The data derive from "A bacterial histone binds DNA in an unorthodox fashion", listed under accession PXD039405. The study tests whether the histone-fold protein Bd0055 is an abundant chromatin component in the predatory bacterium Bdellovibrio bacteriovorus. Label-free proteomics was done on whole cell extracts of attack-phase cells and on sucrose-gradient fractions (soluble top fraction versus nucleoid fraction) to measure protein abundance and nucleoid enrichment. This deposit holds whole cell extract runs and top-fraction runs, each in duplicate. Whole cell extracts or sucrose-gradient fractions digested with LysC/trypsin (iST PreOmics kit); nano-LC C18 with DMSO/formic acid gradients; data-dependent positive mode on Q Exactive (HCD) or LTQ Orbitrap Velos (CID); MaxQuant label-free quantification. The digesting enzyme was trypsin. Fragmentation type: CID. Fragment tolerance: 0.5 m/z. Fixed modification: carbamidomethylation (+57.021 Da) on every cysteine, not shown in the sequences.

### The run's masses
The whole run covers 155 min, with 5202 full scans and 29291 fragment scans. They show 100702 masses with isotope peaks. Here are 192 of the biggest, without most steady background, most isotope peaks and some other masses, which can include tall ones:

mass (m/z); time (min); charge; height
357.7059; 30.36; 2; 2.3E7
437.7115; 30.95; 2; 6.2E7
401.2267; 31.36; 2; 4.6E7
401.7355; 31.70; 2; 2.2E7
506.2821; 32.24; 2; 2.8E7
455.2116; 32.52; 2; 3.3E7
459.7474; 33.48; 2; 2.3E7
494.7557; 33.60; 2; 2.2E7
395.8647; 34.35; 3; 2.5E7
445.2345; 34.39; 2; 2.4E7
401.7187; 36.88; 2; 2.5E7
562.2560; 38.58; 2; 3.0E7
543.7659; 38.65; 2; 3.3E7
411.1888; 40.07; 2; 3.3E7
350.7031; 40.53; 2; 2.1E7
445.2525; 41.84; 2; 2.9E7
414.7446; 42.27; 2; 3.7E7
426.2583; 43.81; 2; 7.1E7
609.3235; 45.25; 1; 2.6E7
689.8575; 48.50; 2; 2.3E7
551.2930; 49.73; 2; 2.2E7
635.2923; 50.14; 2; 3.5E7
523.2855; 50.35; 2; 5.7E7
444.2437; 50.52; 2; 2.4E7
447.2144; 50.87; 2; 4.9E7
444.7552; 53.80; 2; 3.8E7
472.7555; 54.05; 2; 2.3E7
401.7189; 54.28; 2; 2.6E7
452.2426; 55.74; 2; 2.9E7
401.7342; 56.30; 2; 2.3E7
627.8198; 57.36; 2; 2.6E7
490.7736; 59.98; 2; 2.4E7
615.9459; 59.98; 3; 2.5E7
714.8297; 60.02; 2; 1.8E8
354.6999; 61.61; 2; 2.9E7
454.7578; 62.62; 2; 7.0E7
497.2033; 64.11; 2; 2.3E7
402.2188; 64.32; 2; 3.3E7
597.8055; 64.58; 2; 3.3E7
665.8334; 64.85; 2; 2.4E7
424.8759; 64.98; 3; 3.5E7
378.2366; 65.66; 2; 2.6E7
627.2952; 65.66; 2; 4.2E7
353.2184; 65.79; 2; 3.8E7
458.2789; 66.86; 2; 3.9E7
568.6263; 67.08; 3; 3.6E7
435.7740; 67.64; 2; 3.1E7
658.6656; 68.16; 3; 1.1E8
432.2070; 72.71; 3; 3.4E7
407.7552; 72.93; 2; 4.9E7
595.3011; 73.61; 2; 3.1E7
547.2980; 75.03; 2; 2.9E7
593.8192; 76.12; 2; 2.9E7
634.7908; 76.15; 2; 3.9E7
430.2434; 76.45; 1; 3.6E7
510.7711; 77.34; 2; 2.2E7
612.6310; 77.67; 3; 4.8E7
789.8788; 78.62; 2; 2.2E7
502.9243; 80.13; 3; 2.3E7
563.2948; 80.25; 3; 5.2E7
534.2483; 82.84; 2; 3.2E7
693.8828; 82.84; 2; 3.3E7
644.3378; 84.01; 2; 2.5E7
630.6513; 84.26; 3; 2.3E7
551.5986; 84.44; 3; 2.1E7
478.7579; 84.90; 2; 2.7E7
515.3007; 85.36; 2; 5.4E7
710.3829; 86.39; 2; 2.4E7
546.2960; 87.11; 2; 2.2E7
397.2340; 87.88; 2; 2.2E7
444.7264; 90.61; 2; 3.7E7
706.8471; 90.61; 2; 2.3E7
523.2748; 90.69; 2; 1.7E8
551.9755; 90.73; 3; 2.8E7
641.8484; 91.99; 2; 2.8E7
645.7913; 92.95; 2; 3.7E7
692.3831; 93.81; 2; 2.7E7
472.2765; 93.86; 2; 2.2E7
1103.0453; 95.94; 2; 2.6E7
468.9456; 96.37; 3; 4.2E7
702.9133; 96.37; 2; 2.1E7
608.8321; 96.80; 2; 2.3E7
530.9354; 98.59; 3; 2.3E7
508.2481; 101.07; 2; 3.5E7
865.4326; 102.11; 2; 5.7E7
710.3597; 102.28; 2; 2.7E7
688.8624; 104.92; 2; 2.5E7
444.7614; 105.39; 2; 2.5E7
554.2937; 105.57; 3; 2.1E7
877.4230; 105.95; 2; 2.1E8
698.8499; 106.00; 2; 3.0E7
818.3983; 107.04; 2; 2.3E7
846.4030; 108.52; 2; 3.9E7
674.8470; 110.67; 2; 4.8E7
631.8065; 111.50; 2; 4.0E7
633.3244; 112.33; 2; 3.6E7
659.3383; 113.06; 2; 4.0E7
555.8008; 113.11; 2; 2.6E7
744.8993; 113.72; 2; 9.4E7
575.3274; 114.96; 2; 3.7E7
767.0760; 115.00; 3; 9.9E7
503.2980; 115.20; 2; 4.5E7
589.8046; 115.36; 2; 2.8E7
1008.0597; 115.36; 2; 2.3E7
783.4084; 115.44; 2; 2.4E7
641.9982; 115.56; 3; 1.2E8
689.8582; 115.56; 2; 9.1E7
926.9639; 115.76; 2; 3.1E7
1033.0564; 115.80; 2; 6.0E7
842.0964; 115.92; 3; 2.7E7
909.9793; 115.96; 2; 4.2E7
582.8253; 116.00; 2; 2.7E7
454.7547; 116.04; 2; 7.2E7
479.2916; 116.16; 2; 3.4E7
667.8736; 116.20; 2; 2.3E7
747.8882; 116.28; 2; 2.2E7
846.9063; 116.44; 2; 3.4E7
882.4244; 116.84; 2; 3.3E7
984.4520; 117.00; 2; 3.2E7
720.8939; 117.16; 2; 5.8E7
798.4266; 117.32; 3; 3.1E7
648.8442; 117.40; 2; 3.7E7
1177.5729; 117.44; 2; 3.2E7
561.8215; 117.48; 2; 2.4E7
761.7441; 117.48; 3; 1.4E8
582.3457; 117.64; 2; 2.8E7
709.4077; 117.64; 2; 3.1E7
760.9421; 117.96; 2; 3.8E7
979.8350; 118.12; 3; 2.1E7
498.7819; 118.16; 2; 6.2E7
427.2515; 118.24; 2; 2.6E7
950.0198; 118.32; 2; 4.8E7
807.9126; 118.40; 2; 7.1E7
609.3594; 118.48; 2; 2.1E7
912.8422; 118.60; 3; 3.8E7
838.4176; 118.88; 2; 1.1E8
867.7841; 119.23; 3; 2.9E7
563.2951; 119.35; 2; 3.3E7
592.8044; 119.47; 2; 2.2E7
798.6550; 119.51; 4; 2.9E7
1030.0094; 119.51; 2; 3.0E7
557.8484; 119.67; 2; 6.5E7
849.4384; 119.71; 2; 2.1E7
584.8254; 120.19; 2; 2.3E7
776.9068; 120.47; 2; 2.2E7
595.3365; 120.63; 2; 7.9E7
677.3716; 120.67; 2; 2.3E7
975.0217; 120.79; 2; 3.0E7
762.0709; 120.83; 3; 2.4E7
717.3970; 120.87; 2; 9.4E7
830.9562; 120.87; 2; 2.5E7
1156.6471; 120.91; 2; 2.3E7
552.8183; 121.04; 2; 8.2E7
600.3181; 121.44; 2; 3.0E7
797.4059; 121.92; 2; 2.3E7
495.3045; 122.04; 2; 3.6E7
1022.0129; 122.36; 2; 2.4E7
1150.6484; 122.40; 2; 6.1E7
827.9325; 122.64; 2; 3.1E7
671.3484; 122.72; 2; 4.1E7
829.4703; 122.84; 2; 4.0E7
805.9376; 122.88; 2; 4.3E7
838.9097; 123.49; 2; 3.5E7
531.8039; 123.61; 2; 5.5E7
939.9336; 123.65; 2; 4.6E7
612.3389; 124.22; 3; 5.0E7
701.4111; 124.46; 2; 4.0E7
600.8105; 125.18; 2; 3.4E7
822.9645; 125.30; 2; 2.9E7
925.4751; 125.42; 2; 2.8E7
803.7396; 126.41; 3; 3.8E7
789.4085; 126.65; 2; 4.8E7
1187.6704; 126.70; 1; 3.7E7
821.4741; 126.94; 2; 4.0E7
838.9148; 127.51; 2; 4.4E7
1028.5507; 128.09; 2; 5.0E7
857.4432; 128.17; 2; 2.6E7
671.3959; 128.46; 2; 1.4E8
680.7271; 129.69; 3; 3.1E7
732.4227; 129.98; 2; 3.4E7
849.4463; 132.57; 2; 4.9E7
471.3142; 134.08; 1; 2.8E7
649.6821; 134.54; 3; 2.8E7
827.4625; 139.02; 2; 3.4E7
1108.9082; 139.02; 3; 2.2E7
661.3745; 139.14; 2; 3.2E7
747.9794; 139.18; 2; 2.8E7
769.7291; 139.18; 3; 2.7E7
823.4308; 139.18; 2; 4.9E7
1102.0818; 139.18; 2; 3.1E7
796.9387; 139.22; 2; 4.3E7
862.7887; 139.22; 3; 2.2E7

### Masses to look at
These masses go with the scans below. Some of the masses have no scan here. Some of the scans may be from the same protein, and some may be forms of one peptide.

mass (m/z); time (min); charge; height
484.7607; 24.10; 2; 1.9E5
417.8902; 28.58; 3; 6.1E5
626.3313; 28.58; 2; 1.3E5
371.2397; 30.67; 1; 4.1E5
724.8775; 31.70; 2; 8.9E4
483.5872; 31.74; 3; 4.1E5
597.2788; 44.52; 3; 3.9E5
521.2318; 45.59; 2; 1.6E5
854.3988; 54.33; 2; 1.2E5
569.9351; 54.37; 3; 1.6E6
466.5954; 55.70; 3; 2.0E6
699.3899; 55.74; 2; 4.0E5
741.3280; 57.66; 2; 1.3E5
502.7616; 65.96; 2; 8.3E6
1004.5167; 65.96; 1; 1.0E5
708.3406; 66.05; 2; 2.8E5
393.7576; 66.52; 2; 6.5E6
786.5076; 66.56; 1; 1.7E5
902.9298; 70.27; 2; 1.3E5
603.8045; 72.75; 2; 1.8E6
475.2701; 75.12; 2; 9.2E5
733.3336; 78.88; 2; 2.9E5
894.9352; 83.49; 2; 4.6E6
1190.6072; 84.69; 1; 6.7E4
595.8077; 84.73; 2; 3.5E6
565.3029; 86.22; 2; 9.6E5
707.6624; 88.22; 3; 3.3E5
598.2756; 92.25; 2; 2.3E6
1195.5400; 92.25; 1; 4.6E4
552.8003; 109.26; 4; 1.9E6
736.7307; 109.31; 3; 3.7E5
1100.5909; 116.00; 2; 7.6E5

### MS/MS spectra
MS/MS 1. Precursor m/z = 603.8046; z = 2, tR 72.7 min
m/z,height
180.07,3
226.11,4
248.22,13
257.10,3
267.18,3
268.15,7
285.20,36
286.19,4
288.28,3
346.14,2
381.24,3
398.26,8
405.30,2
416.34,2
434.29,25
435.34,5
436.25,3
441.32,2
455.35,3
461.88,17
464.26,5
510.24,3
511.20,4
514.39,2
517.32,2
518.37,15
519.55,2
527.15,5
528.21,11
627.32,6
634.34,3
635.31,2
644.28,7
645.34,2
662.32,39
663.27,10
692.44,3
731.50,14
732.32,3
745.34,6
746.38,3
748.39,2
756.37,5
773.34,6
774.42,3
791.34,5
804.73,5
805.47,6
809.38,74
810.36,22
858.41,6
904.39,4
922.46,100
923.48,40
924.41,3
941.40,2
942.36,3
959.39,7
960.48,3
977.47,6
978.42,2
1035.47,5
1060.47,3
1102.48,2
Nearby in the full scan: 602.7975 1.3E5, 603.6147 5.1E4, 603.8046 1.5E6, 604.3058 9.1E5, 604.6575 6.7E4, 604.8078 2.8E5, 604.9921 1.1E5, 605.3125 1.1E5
Rank 1: NGLLM(+15.99)VEGETK, 99%
Source protein: Polyribonucleotide nucleotidyltransferase (pnp, Q6MMS2)
Marked peaks: 248.22 = y2, 257.10 = a3, 267.18 = b3-H2O, 268.15 = b3-NH3, 285.20 = b3, 381.24 = b4-NH3, 398.26 = b4, 434.29 = y4, 435.34 = y4 iso1, 461.88 = y8 2+, 517.32 = a5, 518.37 = y9 2+, 528.21 = b5-NH3, 627.32 = b6-NH3, 662.32 = y6, 663.27 = y6 iso1, 756.37 = b7-NH3, 773.34 = b7, 774.42 = b7 iso1, 791.34 = y7-H2O, 809.38 = y7, 810.36 = y7 iso1, 904.39 = y8-H2O, 922.46 = y8, 923.48 = y8 iso1, 941.40 = b9-H2O, 942.36 = b9-NH3, 959.39 = b9, 960.48 = b9 iso1, 1035.47 = y9, 1060.47 = b10

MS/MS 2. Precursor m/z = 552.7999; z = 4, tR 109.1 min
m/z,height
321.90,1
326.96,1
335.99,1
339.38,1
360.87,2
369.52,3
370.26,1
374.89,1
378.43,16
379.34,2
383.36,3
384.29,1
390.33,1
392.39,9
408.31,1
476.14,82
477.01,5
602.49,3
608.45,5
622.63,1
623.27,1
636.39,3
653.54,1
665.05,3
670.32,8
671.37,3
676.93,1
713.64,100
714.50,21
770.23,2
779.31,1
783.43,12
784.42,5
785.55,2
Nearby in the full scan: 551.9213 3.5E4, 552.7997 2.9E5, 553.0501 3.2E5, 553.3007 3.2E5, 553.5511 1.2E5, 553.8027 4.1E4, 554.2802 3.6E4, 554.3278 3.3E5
Rank 1: FGHQSLIPLLNAQDELREK, 45%; alternatively FGHQSIIPLLNAQDELREK, 45%
Source protein: Polyribonucleotide nucleotidyltransferase (pnp, Q6MMS2)
Marked peaks for the leading candidate: 392.39 = b7 2+, 476.14 = y12 3+, 608.45 = y10 2+, 665.05 = y11 2+, 670.32 = b6, 671.37 = b6 iso1, 713.64 = y12 2+, 783.43 = b7, 784.42 = b7 iso1

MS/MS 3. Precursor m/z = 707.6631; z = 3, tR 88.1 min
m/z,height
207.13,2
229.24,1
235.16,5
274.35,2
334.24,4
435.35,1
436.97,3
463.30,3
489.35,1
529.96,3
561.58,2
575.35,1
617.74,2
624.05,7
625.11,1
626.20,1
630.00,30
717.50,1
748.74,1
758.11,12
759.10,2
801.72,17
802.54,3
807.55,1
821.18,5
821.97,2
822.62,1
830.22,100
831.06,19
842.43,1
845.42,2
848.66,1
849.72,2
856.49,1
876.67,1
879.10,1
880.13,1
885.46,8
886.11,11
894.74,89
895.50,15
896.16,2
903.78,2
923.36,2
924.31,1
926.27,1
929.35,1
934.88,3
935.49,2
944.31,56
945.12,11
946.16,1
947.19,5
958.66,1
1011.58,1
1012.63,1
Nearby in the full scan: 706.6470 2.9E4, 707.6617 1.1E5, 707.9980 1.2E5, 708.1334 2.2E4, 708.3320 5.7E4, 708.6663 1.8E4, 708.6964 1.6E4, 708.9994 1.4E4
Rank 1: AYVEGSDDPEADLAEREVR, 99%
Source protein: DNA topoisomerase 1 (topA, Q6MP96)
Marked peaks: 207.13 = a2, 235.16 = b2, 334.24 = b3, 436.97 = y7 2+, 463.30 = b4, 529.96 = y9 2+, 630.00 = y17 3+, 758.11 = y13 2+, 801.72 = y14 2+, 821.18 = y15-H2O 2+, 830.22 = y15 2+, 885.46 = y16-H2O 2+, 894.74 = y16 2+, 944.31 = y17 2+

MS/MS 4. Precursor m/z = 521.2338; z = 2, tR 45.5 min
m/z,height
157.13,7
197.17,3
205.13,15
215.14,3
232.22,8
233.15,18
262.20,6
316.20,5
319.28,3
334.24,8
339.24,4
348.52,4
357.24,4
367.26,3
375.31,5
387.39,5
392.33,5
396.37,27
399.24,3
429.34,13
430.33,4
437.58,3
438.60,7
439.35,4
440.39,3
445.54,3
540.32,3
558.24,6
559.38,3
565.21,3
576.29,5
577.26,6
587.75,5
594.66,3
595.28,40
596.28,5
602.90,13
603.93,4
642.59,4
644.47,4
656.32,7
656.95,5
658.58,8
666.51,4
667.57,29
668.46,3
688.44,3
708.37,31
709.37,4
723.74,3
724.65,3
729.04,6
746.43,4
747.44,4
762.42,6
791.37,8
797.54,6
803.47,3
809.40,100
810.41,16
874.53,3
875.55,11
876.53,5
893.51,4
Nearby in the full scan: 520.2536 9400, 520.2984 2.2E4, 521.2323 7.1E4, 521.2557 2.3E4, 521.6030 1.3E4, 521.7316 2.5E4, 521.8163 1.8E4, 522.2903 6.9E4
Rank 1: TMTLEGM(+15.99)DK, 99%
Source protein: DNA topoisomerase 1 (topA, Q6MP96)
Marked peaks: 205.13 = a2, 215.14 = b2-H2O, 233.15 = b2, 262.20 = y2, 316.20 = b3-H2O, 334.24 = b3, 396.37 = y7-H2O 2+, 429.34 = b4-H2O, 430.33 = b4-H2O iso1, 558.24 = b5-H2O, 576.29 = b5, 577.26 = y5-H2O, 595.28 = y5, 596.28 = y5 iso1, 708.37 = y6, 709.37 = y6 iso1, 762.42 = b7-H2O, 791.37 = y7-H2O, 809.40 = y7, 810.41 = y7 iso1

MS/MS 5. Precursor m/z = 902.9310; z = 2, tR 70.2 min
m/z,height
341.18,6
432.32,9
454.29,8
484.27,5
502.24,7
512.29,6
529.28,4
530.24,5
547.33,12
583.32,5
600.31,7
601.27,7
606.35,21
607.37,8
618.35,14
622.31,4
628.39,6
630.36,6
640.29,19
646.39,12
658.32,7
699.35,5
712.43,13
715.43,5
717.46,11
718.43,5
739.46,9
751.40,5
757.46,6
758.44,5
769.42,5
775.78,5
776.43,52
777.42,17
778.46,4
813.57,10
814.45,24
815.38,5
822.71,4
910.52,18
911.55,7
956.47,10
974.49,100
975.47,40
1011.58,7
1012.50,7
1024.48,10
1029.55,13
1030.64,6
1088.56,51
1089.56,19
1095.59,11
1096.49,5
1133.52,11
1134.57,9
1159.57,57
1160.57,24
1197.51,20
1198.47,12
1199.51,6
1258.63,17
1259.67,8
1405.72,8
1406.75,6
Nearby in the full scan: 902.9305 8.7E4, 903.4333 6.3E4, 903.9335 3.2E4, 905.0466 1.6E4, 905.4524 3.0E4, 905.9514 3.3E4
Rank 1: VDGQFVANPTPQQM(+15.99)EK, 90%
Source protein: Polyribonucleotide nucleotidyltransferase (pnp, Q6MMS2)
Marked peaks: 529.28 = b5-H2O, 530.24 = b5-NH3, 547.33 = b5, 618.35 = a6, 628.39 = b6-H2O, 646.39 = b6, 699.35 = b7-H2O, 717.46 = b7, 718.43 = b7 iso1, 776.43 = y6, 777.42 = y6 iso1, 814.45 = b8-NH3, 815.38 = b8-NH3 iso1, 910.52 = b9-H2O, 956.47 = y8-H2O, 974.49 = y8, 975.47 = y8 iso1, 1011.58 = b10-H2O, 1029.55 = b10, 1030.64 = b10 iso1, 1088.56 = y9, 1089.56 = y9 iso1, 1159.57 = y10, 1160.57 = y10 iso1, 1258.63 = y11, 1259.67 = y11 iso1, 1405.72 = y12, 1406.75 = y12 iso1

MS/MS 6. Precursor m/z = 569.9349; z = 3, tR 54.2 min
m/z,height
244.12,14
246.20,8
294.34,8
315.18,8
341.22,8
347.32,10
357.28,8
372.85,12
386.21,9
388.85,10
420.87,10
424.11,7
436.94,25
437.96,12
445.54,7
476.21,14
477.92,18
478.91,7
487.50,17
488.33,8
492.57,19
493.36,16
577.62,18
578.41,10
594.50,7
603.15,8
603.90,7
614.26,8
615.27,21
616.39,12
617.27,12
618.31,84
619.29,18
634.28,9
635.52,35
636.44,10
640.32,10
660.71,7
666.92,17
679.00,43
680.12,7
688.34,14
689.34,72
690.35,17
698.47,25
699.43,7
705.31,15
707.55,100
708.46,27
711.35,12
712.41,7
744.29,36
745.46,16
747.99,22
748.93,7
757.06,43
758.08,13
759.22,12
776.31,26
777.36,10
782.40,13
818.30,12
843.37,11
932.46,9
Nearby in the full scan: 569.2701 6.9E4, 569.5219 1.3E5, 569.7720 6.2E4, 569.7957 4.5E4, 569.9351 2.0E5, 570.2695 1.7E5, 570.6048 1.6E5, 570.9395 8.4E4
Rank 1: QDRYAAANEAAAEAEK, 99%
Source protein: Polyribonucleotide nucleotidyltransferase (pnp, Q6MMS2)
Marked peaks: 244.12 = b2, 347.32 = y3, 388.85 = b7 2+, 445.54 = b8 2+, 476.21 = y4, 618.31 = y6, 619.29 = y6 iso1, 634.28 = b5, 689.34 = y7, 690.35 = y7 iso1, 705.31 = b6, 776.31 = b7, 777.36 = b7 iso1, 818.30 = y8, 932.46 = y9

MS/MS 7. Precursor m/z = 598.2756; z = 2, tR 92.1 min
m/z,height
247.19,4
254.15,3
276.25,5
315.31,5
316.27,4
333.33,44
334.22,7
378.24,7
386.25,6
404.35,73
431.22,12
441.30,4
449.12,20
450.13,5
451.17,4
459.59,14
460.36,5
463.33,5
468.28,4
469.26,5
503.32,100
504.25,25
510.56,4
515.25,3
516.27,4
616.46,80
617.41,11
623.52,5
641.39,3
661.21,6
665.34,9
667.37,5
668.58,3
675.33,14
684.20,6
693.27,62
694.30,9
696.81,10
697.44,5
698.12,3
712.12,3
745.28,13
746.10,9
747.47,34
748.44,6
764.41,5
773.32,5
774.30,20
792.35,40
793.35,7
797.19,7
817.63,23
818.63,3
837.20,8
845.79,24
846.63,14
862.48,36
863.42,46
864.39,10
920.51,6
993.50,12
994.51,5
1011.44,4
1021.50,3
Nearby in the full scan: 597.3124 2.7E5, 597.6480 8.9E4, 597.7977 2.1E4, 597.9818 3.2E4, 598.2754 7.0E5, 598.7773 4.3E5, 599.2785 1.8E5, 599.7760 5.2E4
Rank 1: SDMDMIVAGTR, 99%
Source protein: Polyribonucleotide nucleotidyltransferase (pnp, Q6MMS2)
Marked peaks: 276.25 = y2, 315.31 = y3-H2O, 333.33 = y3, 386.25 = y4-H2O, 404.35 = y4, 431.22 = b4-H2O, 449.12 = b4, 450.13 = b4 iso1, 503.32 = y5, 504.25 = y5 iso1, 616.46 = y6, 617.41 = y6 iso1, 665.34 = a6, 675.33 = b6-H2O, 693.27 = b6, 694.30 = b6 iso1, 747.47 = y7, 748.44 = y7 iso1, 764.41 = a7, 774.30 = b7-H2O, 792.35 = b7, 793.35 = b7 iso1, 862.48 = y8, 863.42 = b8, 864.39 = b8 iso1, 920.51 = b9, 993.50 = y9, 994.51 = y9 iso1, 1021.50 = b10

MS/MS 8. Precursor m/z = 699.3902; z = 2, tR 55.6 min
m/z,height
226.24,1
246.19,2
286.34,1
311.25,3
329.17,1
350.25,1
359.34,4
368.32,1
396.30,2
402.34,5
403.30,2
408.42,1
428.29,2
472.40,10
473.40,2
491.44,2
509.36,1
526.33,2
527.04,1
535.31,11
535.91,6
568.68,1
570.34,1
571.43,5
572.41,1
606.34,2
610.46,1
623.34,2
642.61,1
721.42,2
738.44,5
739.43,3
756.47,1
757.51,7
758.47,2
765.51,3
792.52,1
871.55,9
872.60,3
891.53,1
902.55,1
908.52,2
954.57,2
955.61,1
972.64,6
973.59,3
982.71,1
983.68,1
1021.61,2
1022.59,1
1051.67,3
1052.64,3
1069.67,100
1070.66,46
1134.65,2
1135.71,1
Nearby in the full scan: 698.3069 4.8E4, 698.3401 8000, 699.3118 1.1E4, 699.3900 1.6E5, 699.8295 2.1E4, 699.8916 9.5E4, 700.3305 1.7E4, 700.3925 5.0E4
Rank 1: EAKPTNDAVLIAR, 99%
Source protein: Polyribonucleotide nucleotidyltransferase (pnp, Q6MMS2)
Marked peaks: 246.19 = y2, 311.25 = b3-H2O, 359.34 = y3, 472.40 = y4, 473.40 = y4 iso1, 535.31 = y10 2+, 571.43 = y5, 572.41 = y5 iso1, 738.44 = b7-H2O, 757.51 = y7, 758.47 = y7 iso1, 871.55 = y8, 872.60 = y8 iso1, 972.64 = y9, 973.59 = y9 iso1, 1051.67 = y10-H2O, 1052.64 = y10-NH3, 1069.67 = y10, 1070.66 = y10 iso1

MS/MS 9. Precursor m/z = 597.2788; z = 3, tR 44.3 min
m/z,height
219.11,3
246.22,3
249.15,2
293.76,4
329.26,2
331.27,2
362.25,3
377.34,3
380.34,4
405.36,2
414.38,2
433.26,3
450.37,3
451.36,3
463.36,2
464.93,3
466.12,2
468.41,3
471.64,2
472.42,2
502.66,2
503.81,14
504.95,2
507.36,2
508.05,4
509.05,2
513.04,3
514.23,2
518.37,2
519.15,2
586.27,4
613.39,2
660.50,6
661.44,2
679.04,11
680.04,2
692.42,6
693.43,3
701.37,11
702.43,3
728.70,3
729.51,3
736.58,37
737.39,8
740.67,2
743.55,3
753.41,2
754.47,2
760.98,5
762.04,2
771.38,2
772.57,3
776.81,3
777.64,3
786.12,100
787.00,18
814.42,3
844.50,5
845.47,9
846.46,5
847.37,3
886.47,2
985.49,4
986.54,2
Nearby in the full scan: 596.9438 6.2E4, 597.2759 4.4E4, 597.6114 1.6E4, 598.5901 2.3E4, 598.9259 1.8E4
Rank 1: AM(+15.99)VDNQGDKIDPNEAR with an M+1 precursor, 99%
Source protein: DNA topoisomerase 1 (topA, Q6MP96)
Marked peaks: 219.11 = b2, 246.22 = y2, 433.26 = b4, 586.27 = y5, 679.04 = y12 2+, 701.37 = y6, 702.43 = y6 iso1, 736.58 = y13 2+, 772.57 = b14 2+, 786.12 = y14 2+, 814.42 = y7

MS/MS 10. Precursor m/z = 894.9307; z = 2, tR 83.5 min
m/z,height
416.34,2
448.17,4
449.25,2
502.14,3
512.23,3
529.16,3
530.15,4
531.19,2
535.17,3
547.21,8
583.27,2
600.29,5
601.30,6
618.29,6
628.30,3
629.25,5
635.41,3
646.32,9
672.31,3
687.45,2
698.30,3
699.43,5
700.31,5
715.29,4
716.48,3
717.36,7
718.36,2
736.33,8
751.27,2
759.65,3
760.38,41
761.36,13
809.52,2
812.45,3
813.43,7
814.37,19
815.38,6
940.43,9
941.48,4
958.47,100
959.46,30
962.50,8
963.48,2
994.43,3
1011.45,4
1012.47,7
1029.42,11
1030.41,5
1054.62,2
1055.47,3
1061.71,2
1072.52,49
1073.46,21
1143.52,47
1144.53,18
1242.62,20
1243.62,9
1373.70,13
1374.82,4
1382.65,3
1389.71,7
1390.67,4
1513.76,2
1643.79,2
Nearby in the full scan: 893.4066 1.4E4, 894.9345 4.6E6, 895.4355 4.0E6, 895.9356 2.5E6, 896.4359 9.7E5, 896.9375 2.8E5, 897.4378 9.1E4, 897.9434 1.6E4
Against scan 5, the neutral mass is about 16.00 Da lighter. Shared peaks include scan 5's b5, b6, b7 and b10. Shifted by that mass: that scan's y6 to 760.38, y8 to 958.47, y9 to 1072.52, y10 to 1143.52, y11 to 1242.62.
Rank 1: VDGQFVANPTPQQMEK, 99%
Source protein: Polyribonucleotide nucleotidyltransferase (pnp, Q6MMS2)
Marked peaks: 529.16 = b5-H2O, 530.15 = b5-NH3, 535.17 = y4, 547.21 = b5, 618.29 = a6, 628.30 = b6-H2O, 629.25 = b6-NH3, 646.32 = b6, 699.43 = b7-H2O, 717.36 = b7, 718.36 = b7 iso1, 760.38 = y6, 761.36 = y6 iso1, 813.43 = b8-H2O, 814.37 = b8-NH3, 815.38 = b8-NH3 iso1, 940.43 = y8-H2O, 958.47 = y8, 959.46 = y8 iso1, 1011.45 = b10-H2O, 1012.47 = b10-NH3, 1029.42 = b10, 1030.41 = b10 iso1, 1055.47 = y9-NH3, 1072.52 = y9, 1073.46 = y9 iso1, 1143.52 = y10, 1144.53 = y10 iso1, 1242.62 = y11, 1243.62 = y11 iso1, 1382.65 = b13, 1389.71 = y12, 1390.67 = y12 iso1, 1513.76 = b14

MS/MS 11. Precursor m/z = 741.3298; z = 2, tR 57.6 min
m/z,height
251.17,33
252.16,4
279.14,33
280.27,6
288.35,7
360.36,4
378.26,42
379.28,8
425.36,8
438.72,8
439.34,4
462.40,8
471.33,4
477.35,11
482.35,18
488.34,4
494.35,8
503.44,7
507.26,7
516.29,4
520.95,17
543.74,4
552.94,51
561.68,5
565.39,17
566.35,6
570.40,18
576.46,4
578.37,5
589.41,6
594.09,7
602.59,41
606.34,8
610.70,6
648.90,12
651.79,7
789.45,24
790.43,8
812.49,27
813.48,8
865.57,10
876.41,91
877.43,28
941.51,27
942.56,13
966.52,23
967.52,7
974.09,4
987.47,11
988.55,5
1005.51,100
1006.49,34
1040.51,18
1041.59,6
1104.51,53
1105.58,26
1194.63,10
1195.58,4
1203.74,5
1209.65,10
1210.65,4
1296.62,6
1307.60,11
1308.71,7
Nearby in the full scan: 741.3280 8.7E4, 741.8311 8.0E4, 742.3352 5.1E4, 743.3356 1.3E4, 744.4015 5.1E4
Rank 1: DYVVESCM(+15.99)GHIR, 99%
Source protein: DNA topoisomerase 1 (topA, Q6MP96)
Marked peaks: 251.17 = a2, 279.14 = b2, 288.35 = y2, 360.36 = b3-H2O, 378.26 = b3, 379.28 = b3 iso1, 425.36 = y3, 438.72 = y7 2+, 477.35 = b4, 482.35 = y4, 503.44 = y8 2+, 552.94 = y9 2+, 578.37 = a5, 602.59 = y10 2+, 606.34 = b5, 789.45 = y6, 790.43 = y6 iso1, 876.41 = y7, 877.43 = y7 iso1, 987.47 = y8-H2O, 1005.51 = y8, 1006.49 = y8 iso1, 1104.51 = y9, 1105.58 = y9 iso1, 1194.63 = b10, 1195.58 = b10 iso1, 1203.74 = y10, 1307.60 = b11, 1308.71 = b11 iso1

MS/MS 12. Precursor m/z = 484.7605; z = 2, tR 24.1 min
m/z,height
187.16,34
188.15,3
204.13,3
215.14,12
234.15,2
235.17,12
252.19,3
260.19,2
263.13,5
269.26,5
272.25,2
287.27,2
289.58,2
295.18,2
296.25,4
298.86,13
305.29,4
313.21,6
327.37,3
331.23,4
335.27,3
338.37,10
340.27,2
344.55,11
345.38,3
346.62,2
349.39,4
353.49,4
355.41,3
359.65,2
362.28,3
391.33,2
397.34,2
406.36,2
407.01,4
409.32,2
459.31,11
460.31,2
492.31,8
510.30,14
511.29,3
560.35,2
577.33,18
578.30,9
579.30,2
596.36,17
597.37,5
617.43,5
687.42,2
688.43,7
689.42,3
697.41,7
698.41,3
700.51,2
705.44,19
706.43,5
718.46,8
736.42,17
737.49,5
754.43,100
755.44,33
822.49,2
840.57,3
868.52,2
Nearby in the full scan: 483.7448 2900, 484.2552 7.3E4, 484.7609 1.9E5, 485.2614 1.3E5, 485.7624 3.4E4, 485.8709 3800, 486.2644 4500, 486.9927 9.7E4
Rank 1: TLGTHPGTGK, 99%
Source protein: DNA topoisomerase 1 (topA, Q6MP96)
Marked peaks: 187.16 = a2, 204.13 = y2, 215.14 = b2, 272.25 = b3, 287.27 = y3-H2O, 298.86 = y6 2+, 305.29 = y3, 362.28 = y4, 459.31 = y5, 460.31 = y5 iso1, 492.31 = b5-H2O, 510.30 = b5, 511.29 = b5 iso1, 596.36 = y6, 597.37 = y6 iso1, 697.41 = y7, 698.41 = y7 iso1, 736.42 = y8-H2O, 754.43 = y8, 755.44 = y8 iso1, 822.49 = b9

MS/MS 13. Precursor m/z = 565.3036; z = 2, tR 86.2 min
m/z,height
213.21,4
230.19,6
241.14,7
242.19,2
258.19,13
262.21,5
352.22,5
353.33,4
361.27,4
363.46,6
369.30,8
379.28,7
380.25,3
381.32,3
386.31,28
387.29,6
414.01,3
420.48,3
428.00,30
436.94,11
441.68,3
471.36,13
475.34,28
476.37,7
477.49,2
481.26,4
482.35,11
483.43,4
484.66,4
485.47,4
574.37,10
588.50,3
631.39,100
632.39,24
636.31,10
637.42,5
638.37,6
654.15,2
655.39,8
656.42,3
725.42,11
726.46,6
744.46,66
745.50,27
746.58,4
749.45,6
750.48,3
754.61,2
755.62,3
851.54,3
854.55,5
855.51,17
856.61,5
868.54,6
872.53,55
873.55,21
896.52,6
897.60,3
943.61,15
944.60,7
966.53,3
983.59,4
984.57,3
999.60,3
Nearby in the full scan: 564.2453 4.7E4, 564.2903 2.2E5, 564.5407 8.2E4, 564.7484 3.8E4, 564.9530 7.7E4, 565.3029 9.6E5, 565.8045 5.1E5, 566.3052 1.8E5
Rank 1: WAQLGVNVDK, 99%
Source protein: DNA topoisomerase 1 (topA, Q6MP96)
Marked peaks: 230.19 = a2, 258.19 = b2, 262.21 = y2, 361.27 = y3, 369.30 = b3-NH3, 386.31 = b3, 387.29 = b3 iso1, 428.00 = y8-H2O 2+, 436.94 = y8 2+, 471.36 = a4, 475.34 = y4, 476.37 = y4 iso1, 481.26 = b4-H2O, 482.35 = b4-NH3, 483.43 = b4-NH3 iso1, 574.37 = y5, 631.39 = y6, 632.39 = y6 iso1, 638.37 = b6-NH3, 655.39 = b6, 656.42 = b6 iso1, 744.46 = y7, 745.50 = y7 iso1, 851.54 = b8-NH3, 854.55 = y8-H2O, 855.51 = y8-NH3, 856.61 = y8-NH3 iso1, 868.54 = b8, 872.53 = y8, 873.55 = y8 iso1, 943.61 = y9, 944.60 = y9 iso1, 966.53 = b9-NH3, 983.59 = b9, 984.57 = b9 iso1

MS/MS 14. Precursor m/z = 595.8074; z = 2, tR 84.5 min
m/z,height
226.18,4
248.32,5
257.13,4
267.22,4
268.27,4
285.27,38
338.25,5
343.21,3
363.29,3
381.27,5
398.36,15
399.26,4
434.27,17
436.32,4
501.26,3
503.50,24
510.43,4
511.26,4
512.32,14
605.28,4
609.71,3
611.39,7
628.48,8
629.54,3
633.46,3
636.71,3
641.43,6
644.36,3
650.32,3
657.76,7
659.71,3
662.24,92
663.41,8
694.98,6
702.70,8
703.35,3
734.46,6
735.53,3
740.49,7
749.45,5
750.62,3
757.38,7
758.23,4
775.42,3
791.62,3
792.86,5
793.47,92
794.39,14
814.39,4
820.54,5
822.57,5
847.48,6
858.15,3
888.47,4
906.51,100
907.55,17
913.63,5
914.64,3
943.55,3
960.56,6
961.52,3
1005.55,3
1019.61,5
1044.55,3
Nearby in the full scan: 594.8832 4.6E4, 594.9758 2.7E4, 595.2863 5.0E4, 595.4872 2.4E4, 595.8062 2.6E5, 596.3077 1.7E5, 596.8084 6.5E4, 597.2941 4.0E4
Compared with scan 1, the neutral mass is about 15.99 Da lighter. The peaks in common include that scan's b3, b4, y2, y4 and y6. Moved by the same mass: that scan's b7 to 757.38, b9 to 943.55, b10 to 1044.55, y7 to 793.47, y8 to 906.51.
Rank 1: NGLLMVEGETK, 99%
Source protein: Polyribonucleotide nucleotidyltransferase (pnp, Q6MMS2)
Marked peaks: 248.32 = y2, 257.13 = a3, 267.22 = b3-H2O, 268.27 = b3-NH3, 285.27 = b3, 381.27 = b4-NH3, 398.36 = b4, 399.26 = b4 iso1, 434.27 = y4, 512.32 = b5-NH3, 611.39 = b6-NH3, 628.48 = b6, 629.54 = b6 iso1, 644.36 = y6-H2O, 662.24 = y6, 663.41 = y6 iso1, 740.49 = b7-NH3, 757.38 = b7, 758.23 = b7 iso1, 775.42 = y7-H2O, 793.47 = y7, 794.39 = y7 iso1, 814.39 = b8, 888.47 = y8-H2O, 906.51 = y8, 907.55 = y8 iso1, 943.55 = b9, 1019.61 = y9, 1044.55 = b10

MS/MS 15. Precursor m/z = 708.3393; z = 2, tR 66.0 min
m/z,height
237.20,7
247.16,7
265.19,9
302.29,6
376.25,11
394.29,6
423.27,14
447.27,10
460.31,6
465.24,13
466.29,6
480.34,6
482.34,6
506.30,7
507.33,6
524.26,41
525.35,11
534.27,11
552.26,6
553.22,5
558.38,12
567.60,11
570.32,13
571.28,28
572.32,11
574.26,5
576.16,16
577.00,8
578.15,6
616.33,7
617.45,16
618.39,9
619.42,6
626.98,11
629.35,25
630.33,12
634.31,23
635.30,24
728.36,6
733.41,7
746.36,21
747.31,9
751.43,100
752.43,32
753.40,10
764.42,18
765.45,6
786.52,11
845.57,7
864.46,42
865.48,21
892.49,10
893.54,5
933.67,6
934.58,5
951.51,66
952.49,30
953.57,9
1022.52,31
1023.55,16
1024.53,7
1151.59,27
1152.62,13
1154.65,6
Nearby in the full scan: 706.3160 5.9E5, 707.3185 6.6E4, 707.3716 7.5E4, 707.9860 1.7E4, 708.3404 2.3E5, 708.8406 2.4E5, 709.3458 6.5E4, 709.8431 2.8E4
Rank 1: YTEASLVQTM(+15.99)EK, 99%
Source protein: DNA topoisomerase 1 (topA, Q6MP96)
Marked peaks: 237.20 = a2, 247.16 = b2-H2O, 265.19 = b2, 376.25 = b3-H2O or y6 2+, 394.29 = b3, 423.27 = y3, 447.27 = b4-H2O, 465.24 = b4, 506.30 = y4-H2O, 524.26 = y4, 525.35 = y4 iso1, 534.27 = b5-H2O, 552.26 = b5, 626.98 = y11 2+, 634.31 = y5-H2O, 635.30 = y5-NH3, 733.41 = y6-H2O, 746.36 = b7-H2O, 747.31 = b7-H2O iso1, 751.43 = y6, 752.43 = y6 iso1, 764.42 = b7, 765.45 = b7 iso1, 864.46 = y7, 865.48 = y7 iso1, 892.49 = b8, 893.54 = b8 iso1, 951.51 = y8, 952.49 = y8 iso1, 1022.52 = y9, 1023.55 = y9 iso1, 1151.59 = y10, 1152.62 = y10 iso1

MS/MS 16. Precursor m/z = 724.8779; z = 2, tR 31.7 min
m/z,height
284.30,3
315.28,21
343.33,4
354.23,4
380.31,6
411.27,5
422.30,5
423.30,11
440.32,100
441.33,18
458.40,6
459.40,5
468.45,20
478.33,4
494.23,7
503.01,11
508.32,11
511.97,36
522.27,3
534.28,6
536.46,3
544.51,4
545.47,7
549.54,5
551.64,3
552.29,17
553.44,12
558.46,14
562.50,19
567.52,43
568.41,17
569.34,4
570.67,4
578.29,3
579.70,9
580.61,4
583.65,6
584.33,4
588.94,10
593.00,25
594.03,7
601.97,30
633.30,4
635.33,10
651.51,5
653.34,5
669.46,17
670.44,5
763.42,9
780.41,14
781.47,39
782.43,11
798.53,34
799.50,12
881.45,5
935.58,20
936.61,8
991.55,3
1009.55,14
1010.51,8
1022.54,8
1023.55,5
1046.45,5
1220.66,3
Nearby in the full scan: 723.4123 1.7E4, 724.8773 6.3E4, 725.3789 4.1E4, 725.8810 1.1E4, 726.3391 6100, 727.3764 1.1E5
Rank 1: LDPTSHETKPPAR, 99%
Source protein: DNA topoisomerase 1 (topA, Q6MP96)
Marked peaks: 343.33 = y3, 422.30 = y4-H2O, 423.30 = y4-NH3, 440.32 = y4, 441.33 = y4 iso1, 468.45 = y8 2+, 503.01 = y9-H2O 2+, 511.97 = y9 2+, 562.50 = y10 2+, 568.41 = y5, 569.34 = y5 iso1, 601.97 = y11-H2O 2+, 633.30 = b6-H2O, 669.46 = y6, 670.44 = y6 iso1, 780.41 = b7, 781.47 = y7-NH3, 782.43 = y7-NH3 iso1, 798.53 = y7, 799.50 = y7 iso1, 881.45 = b8, 935.58 = y8, 936.61 = y8 iso1, 991.55 = b9-H2O, 1009.55 = b9, 1010.51 = b9 iso1, 1022.54 = y9, 1023.55 = y9 iso1, 1220.66 = y11

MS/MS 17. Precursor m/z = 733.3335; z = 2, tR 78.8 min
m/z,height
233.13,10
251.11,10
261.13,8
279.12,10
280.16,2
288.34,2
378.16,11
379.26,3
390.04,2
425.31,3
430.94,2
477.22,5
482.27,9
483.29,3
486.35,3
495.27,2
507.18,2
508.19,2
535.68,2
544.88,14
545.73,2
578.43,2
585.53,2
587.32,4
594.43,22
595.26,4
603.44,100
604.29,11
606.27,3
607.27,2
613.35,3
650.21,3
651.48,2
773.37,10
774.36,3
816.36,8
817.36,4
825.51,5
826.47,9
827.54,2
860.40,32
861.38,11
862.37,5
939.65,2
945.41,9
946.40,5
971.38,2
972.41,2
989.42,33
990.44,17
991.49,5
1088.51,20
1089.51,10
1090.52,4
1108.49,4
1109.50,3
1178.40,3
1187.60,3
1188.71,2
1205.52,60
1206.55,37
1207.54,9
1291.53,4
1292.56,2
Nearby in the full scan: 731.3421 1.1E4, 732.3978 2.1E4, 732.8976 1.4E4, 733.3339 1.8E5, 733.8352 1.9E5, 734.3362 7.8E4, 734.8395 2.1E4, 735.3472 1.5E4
Relative to scan 11, the neutral mass is about 15.99 Da lighter. Recurring here: scan 11's b2, b3, b4, b5, y2, y3 and y4. Shifted by that mass, divided by the ion's charge: scan 11's b10 to 1178.40, b11 to 1291.53, y6 to 773.37, y7 to 860.40, y7 2+ to 430.94.
Rank 1: DYVVESCMGHIR, 99%
Source protein: DNA topoisomerase 1 (topA, Q6MP96)
Marked peaks: 251.11 = a2, 261.13 = b2-H2O, 279.12 = b2, 288.34 = y2, 378.16 = b3, 379.26 = b3 iso1, 425.31 = y3, 430.94 = y7 2+, 477.22 = b4, 482.27 = y4, 483.29 = y4 iso1, 495.27 = y8 2+, 544.88 = y9 2+, 578.43 = a5, 594.43 = y10 2+, 606.27 = b5, 613.35 = y5, 773.37 = y6, 774.36 = y6 iso1, 860.40 = y7, 861.38 = y7 iso1, 971.38 = y8-H2O, 989.42 = y8, 990.44 = y8 iso1, 1088.51 = y9, 1089.51 = y9 iso1, 1178.40 = b10, 1187.60 = y10, 1188.71 = y10 iso1, 1291.53 = b11, 1292.56 = b11 iso1

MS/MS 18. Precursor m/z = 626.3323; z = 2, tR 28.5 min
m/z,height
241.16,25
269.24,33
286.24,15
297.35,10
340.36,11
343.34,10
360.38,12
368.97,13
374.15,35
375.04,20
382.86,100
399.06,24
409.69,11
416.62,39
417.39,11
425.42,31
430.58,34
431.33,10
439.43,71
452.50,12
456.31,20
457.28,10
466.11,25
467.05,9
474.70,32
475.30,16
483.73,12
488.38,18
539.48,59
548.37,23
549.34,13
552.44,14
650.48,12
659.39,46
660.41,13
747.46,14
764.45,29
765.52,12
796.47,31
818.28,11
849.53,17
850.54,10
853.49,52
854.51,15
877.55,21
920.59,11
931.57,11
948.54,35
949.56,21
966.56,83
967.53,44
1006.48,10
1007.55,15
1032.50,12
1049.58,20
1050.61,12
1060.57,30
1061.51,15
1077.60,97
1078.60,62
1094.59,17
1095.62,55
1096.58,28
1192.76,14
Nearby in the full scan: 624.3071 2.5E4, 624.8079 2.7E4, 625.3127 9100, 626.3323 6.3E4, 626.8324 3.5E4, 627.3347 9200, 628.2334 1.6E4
Rank 1: REIGHGNLAER, 99%
Source protein: Polyribonucleotide nucleotidyltransferase (pnp, Q6MMS2)
Marked peaks: 269.24 = b2-NH3, 286.24 = b2, 297.35 = b5 2+, 382.86 = b7 2+, 439.43 = b8 2+ or b4-NH3, 456.31 = b4, 488.38 = y4, 539.48 = b10 2+ or y10-H2O 2+, 548.37 = y10 2+, 650.48 = b6, 659.39 = y6, 660.41 = y6 iso1, 747.46 = b7-NH3, 764.45 = b7, 765.52 = b7 iso1, 796.47 = y7, 849.53 = a8, 853.49 = y8, 854.51 = y8 iso1, 877.55 = b8, 920.59 = a9, 931.57 = b9-NH3, 948.54 = b9, 966.56 = y9, 967.53 = y9 iso1, 1049.58 = a10, 1060.57 = b10-NH3, 1061.51 = b10-NH3 iso1, 1077.60 = b10, 1078.60 = b10 iso1, 1095.62 = y10, 1096.58 = y10 iso1

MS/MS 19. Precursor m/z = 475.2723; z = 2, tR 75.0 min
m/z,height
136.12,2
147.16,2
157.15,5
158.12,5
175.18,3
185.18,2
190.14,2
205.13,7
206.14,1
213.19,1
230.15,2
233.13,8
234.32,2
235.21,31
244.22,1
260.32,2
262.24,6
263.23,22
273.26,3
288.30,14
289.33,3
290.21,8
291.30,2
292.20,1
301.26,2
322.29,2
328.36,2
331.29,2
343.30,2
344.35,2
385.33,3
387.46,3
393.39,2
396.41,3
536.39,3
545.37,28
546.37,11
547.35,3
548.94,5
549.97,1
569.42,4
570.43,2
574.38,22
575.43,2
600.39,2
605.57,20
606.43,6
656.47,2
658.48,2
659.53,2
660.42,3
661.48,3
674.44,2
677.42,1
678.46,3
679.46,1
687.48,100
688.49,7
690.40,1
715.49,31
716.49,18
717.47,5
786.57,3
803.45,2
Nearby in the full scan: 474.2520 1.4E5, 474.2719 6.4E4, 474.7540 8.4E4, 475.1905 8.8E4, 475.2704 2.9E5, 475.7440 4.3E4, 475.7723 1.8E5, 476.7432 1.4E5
Rank 1: not identified

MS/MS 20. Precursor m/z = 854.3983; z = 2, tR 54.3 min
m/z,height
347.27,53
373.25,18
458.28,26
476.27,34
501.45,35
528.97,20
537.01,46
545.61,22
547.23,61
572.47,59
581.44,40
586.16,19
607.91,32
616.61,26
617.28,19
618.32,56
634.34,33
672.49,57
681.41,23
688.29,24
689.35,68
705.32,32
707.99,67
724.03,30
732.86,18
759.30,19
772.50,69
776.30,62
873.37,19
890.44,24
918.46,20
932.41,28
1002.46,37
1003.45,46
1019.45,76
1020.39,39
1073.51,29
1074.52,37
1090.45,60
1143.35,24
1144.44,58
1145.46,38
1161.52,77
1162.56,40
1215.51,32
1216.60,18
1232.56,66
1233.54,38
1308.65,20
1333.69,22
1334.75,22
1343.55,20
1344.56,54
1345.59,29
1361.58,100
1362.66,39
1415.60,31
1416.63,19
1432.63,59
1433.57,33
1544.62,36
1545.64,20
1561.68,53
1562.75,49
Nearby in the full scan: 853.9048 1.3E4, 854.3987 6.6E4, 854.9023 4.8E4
The same neutral mass as scan 6, in a different charge state and at about the same time. Shared peaks include scan 6's b5, b6, b7, y3, y4, y6, y7 and y9.
Rank 1: QDRYAAANEAAAEAEK, 99%
Source protein: Polyribonucleotide nucleotidyltransferase (pnp, Q6MMS2)
Marked peaks: 347.27 = y3, 476.27 = y4, 528.97 = y11-H2O 2+, 547.23 = y5, 581.44 = b11 2+, 617.28 = b5-NH3, 618.32 = y6, 634.34 = b5, 681.41 = b13 2+, 688.29 = b6-NH3, 689.35 = y7, 705.32 = b6, 724.03 = y14-H2O 2+, 732.86 = y14 2+, 759.30 = b7-NH3, 776.30 = b7, 873.37 = b8-NH3, 890.44 = b8, 932.41 = y9, 1003.45 = y10, 1019.45 = b9, 1020.39 = b9 iso1, 1073.51 = b10-NH3, 1074.52 = y11, 1090.45 = b10, 1161.52 = b11, 1162.56 = b11 iso1, 1232.56 = b12, 1233.54 = b12 iso1, 1308.65 = y13, 1343.55 = b13-H2O, 1361.58 = b13, 1362.66 = b13 iso1, 1432.63 = b14, 1433.57 = b14 iso1, 1561.68 = b15, 1562.75 = b15 iso1

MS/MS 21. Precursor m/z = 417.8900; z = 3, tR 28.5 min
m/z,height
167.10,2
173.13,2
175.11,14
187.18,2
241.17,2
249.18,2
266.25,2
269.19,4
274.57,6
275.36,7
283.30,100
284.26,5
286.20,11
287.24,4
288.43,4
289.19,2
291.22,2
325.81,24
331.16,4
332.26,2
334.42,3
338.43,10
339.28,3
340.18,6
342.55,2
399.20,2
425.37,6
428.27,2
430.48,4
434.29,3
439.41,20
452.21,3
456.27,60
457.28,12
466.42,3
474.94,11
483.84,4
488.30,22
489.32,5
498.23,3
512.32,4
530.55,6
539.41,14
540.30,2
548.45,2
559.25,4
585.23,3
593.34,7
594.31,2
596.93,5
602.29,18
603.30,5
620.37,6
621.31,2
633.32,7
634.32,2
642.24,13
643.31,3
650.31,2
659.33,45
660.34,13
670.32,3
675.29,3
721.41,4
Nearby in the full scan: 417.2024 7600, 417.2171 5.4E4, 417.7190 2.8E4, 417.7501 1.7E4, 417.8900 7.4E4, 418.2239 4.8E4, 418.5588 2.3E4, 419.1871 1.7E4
Same neutral mass as scan 18, in a different charge state and at about the same time. The peaks in common include scan 18's b2, b4, b6, y4 and y6.
Rank 1: REIGHGNLAER, 99%
Source protein: Polyribonucleotide nucleotidyltransferase (pnp, Q6MMS2)
Marked peaks: 175.11 = y1, 286.20 = b2, 325.81 = b6 2+, 399.20 = b3, 439.41 = b8 2+, 456.27 = b4, 457.28 = b4 iso1, 474.94 = b9 2+ or y9-H2O 2+, 488.30 = y4, 489.32 = y4 iso1, 539.41 = b10 2+ or y10-H2O 2+, 593.34 = b5, 594.31 = b5 iso1, 602.29 = y5, 603.30 = y5 iso1, 650.31 = b6, 659.33 = y6, 660.34 = y6 iso1

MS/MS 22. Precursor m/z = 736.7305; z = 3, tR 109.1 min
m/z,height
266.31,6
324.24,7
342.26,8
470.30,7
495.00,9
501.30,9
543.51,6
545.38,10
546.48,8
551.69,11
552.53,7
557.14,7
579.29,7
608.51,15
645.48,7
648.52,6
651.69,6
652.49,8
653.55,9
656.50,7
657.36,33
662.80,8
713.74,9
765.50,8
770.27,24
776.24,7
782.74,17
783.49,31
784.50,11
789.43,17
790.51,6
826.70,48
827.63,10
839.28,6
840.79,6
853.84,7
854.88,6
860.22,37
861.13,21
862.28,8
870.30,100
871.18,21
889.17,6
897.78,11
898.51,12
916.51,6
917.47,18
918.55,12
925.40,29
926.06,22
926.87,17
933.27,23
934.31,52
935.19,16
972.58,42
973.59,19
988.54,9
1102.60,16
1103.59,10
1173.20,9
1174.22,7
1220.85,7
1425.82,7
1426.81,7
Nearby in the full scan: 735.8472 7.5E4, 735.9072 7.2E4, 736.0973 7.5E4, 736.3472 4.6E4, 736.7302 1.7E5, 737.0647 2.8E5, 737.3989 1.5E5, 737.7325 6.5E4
Rank 1: FGHQSLIPLLNAQDELREK, 50%; alternatively FGHQSIIPLLNAQDELREK, 50%
Source protein: Polyribonucleotide nucleotidyltransferase (pnp, Q6MMS2)
Marked peaks for the leading candidate: 324.24 = b3-H2O, 342.26 = b3, 470.30 = b4, 495.00 = y8 2+, 545.38 = y4, 551.69 = y9 2+ or y14 3+, 557.14 = b5, 608.51 = y10 2+, 652.49 = b6-H2O, 657.36 = y5-NH3, 713.74 = y12 2+, 765.50 = b7-H2O, 770.27 = y13 2+, 783.49 = b7, 784.50 = b7 iso1, 789.43 = y6, 790.51 = y6 iso1, 826.70 = y14 2+, 870.30 = y15 2+, 889.17 = b16 2+, 917.47 = y7, 918.55 = y7 iso1, 934.31 = y16 2+, 988.54 = y8, 1102.60 = y9, 1103.59 = y9 iso1, 1220.85 = b11, 1425.82 = y12, 1426.81 = y12 iso1

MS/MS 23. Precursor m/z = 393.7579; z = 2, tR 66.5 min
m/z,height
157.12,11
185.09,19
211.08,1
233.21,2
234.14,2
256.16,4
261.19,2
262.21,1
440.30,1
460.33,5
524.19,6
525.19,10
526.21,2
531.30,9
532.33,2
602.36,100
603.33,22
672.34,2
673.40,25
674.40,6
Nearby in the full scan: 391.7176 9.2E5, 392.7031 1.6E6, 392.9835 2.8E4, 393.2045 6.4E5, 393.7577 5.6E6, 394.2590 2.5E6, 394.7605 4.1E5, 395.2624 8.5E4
Rank 1: IAAALSIK, 99%
Source protein: Polyribonucleotide nucleotidyltransferase (pnp, Q6MMS2)
Marked peaks: 157.12 = a2, 185.09 = b2, 256.16 = b3, 440.30 = b5, 460.33 = y4, 531.30 = y5, 532.33 = y5 iso1, 602.36 = y6, 603.33 = y6 iso1, 673.40 = y7, 674.40 = y7 iso1

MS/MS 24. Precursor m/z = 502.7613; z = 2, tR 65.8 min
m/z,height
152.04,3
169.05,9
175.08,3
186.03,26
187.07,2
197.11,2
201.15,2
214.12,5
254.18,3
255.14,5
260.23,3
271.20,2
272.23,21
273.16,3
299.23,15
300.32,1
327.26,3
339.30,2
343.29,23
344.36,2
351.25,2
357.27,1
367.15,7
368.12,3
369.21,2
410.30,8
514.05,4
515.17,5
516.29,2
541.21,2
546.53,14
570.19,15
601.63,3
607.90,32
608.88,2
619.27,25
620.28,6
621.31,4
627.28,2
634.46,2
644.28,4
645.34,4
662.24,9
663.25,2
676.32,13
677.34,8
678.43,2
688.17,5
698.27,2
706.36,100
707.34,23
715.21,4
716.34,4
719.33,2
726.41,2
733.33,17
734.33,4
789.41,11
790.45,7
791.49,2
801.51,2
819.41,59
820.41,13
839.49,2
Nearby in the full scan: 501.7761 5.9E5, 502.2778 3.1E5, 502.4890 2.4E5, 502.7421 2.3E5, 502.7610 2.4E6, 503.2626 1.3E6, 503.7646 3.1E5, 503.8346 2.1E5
Rank 1: GQISEFAPR, 99%
Source protein: Polyribonucleotide nucleotidyltransferase (pnp, Q6MMS2)
Marked peaks: 169.05 = b2-NH3, 175.08 = y1, 186.03 = b2, 254.18 = y2-H2O, 255.14 = y2-NH3, 271.20 = a3, 272.23 = y2, 299.23 = b3, 343.29 = y3, 410.30 = y7 2+, 515.17 = b5, 516.29 = b5 iso1, 619.27 = y5, 620.28 = y5 iso1, 644.28 = b6-H2O, 645.34 = b6-NH3, 662.24 = b6, 663.25 = b6 iso1, 706.36 = y6, 707.34 = y6 iso1, 716.34 = b7-NH3, 733.33 = b7, 734.33 = b7 iso1, 819.41 = y7, 820.41 = y7 iso1

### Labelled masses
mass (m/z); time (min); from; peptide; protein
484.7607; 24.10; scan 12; TLGTHPGTGK; topA
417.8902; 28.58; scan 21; REIGHGNLAER; pnp
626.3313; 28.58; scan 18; REIGHGNLAER; pnp
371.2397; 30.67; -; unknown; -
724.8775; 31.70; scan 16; LDPTSHETKPPAR; topA
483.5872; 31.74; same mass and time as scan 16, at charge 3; LDPTSHETKPPAR; topA
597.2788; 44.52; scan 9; AM(+15.99)VDNQGDKIDPNEAR with an M+1 precursor; topA
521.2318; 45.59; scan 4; TMTLEGM(+15.99)DK; topA
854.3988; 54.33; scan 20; QDRYAAANEAAAEAEK; pnp
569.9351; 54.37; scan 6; QDRYAAANEAAAEAEK; pnp
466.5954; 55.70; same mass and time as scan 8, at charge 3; EAKPTNDAVLIAR; pnp
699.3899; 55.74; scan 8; EAKPTNDAVLIAR; pnp
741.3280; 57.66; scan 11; DYVVESCM(+15.99)GHIR; topA
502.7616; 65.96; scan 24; GQISEFAPR; pnp
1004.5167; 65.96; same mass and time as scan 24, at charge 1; GQISEFAPR; pnp
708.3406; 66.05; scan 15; YTEASLVQTM(+15.99)EK; topA
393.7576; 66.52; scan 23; IAAALSIK; pnp
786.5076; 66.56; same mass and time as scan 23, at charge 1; IAAALSIK; pnp
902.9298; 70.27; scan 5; VDGQFVANPTPQQM(+15.99)EK; pnp
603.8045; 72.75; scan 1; NGLLM(+15.99)VEGETK; pnp
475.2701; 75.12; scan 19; unknown; -
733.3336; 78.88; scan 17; DYVVESCMGHIR; topA
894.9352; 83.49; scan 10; VDGQFVANPTPQQMEK; pnp
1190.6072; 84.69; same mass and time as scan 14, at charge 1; NGLLMVEGETK; pnp
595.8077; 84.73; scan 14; NGLLMVEGETK; pnp
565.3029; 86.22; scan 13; WAQLGVNVDK; topA
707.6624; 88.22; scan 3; AYVEGSDDPEADLAEREVR; topA
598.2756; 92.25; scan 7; SDMDMIVAGTR; pnp
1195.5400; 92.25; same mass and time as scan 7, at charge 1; SDMDMIVAGTR; pnp
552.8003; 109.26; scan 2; FGHQSLIPLLNAQDELREK (I or L uncertain); pnp
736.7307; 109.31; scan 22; FGHQSLIPLLNAQDELREK (I or L uncertain); pnp
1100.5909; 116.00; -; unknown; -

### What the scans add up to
- Scans 1, 2, 5, 6, 7, 8, 10, 14, 18, 20, 21, 22, 23 and 24: 9 peptides of Polyribonucleotide nucleotidyltransferase (pnp, Q6MMS2). These scans cover residues 78-90, 154-191, 204-222, 252-259, 262-277, 402-412 and 549-557 of its 697 residues.
- Scans 3, 4, 9, 11, 12, 13, 15, 16 and 17: 8 peptides of DNA topoisomerase 1 (topA, Q6MP96). These scans cover residues 32-43, 61-70, 449-467, 482-506, 594-618 and 732-741 of its 909 residues.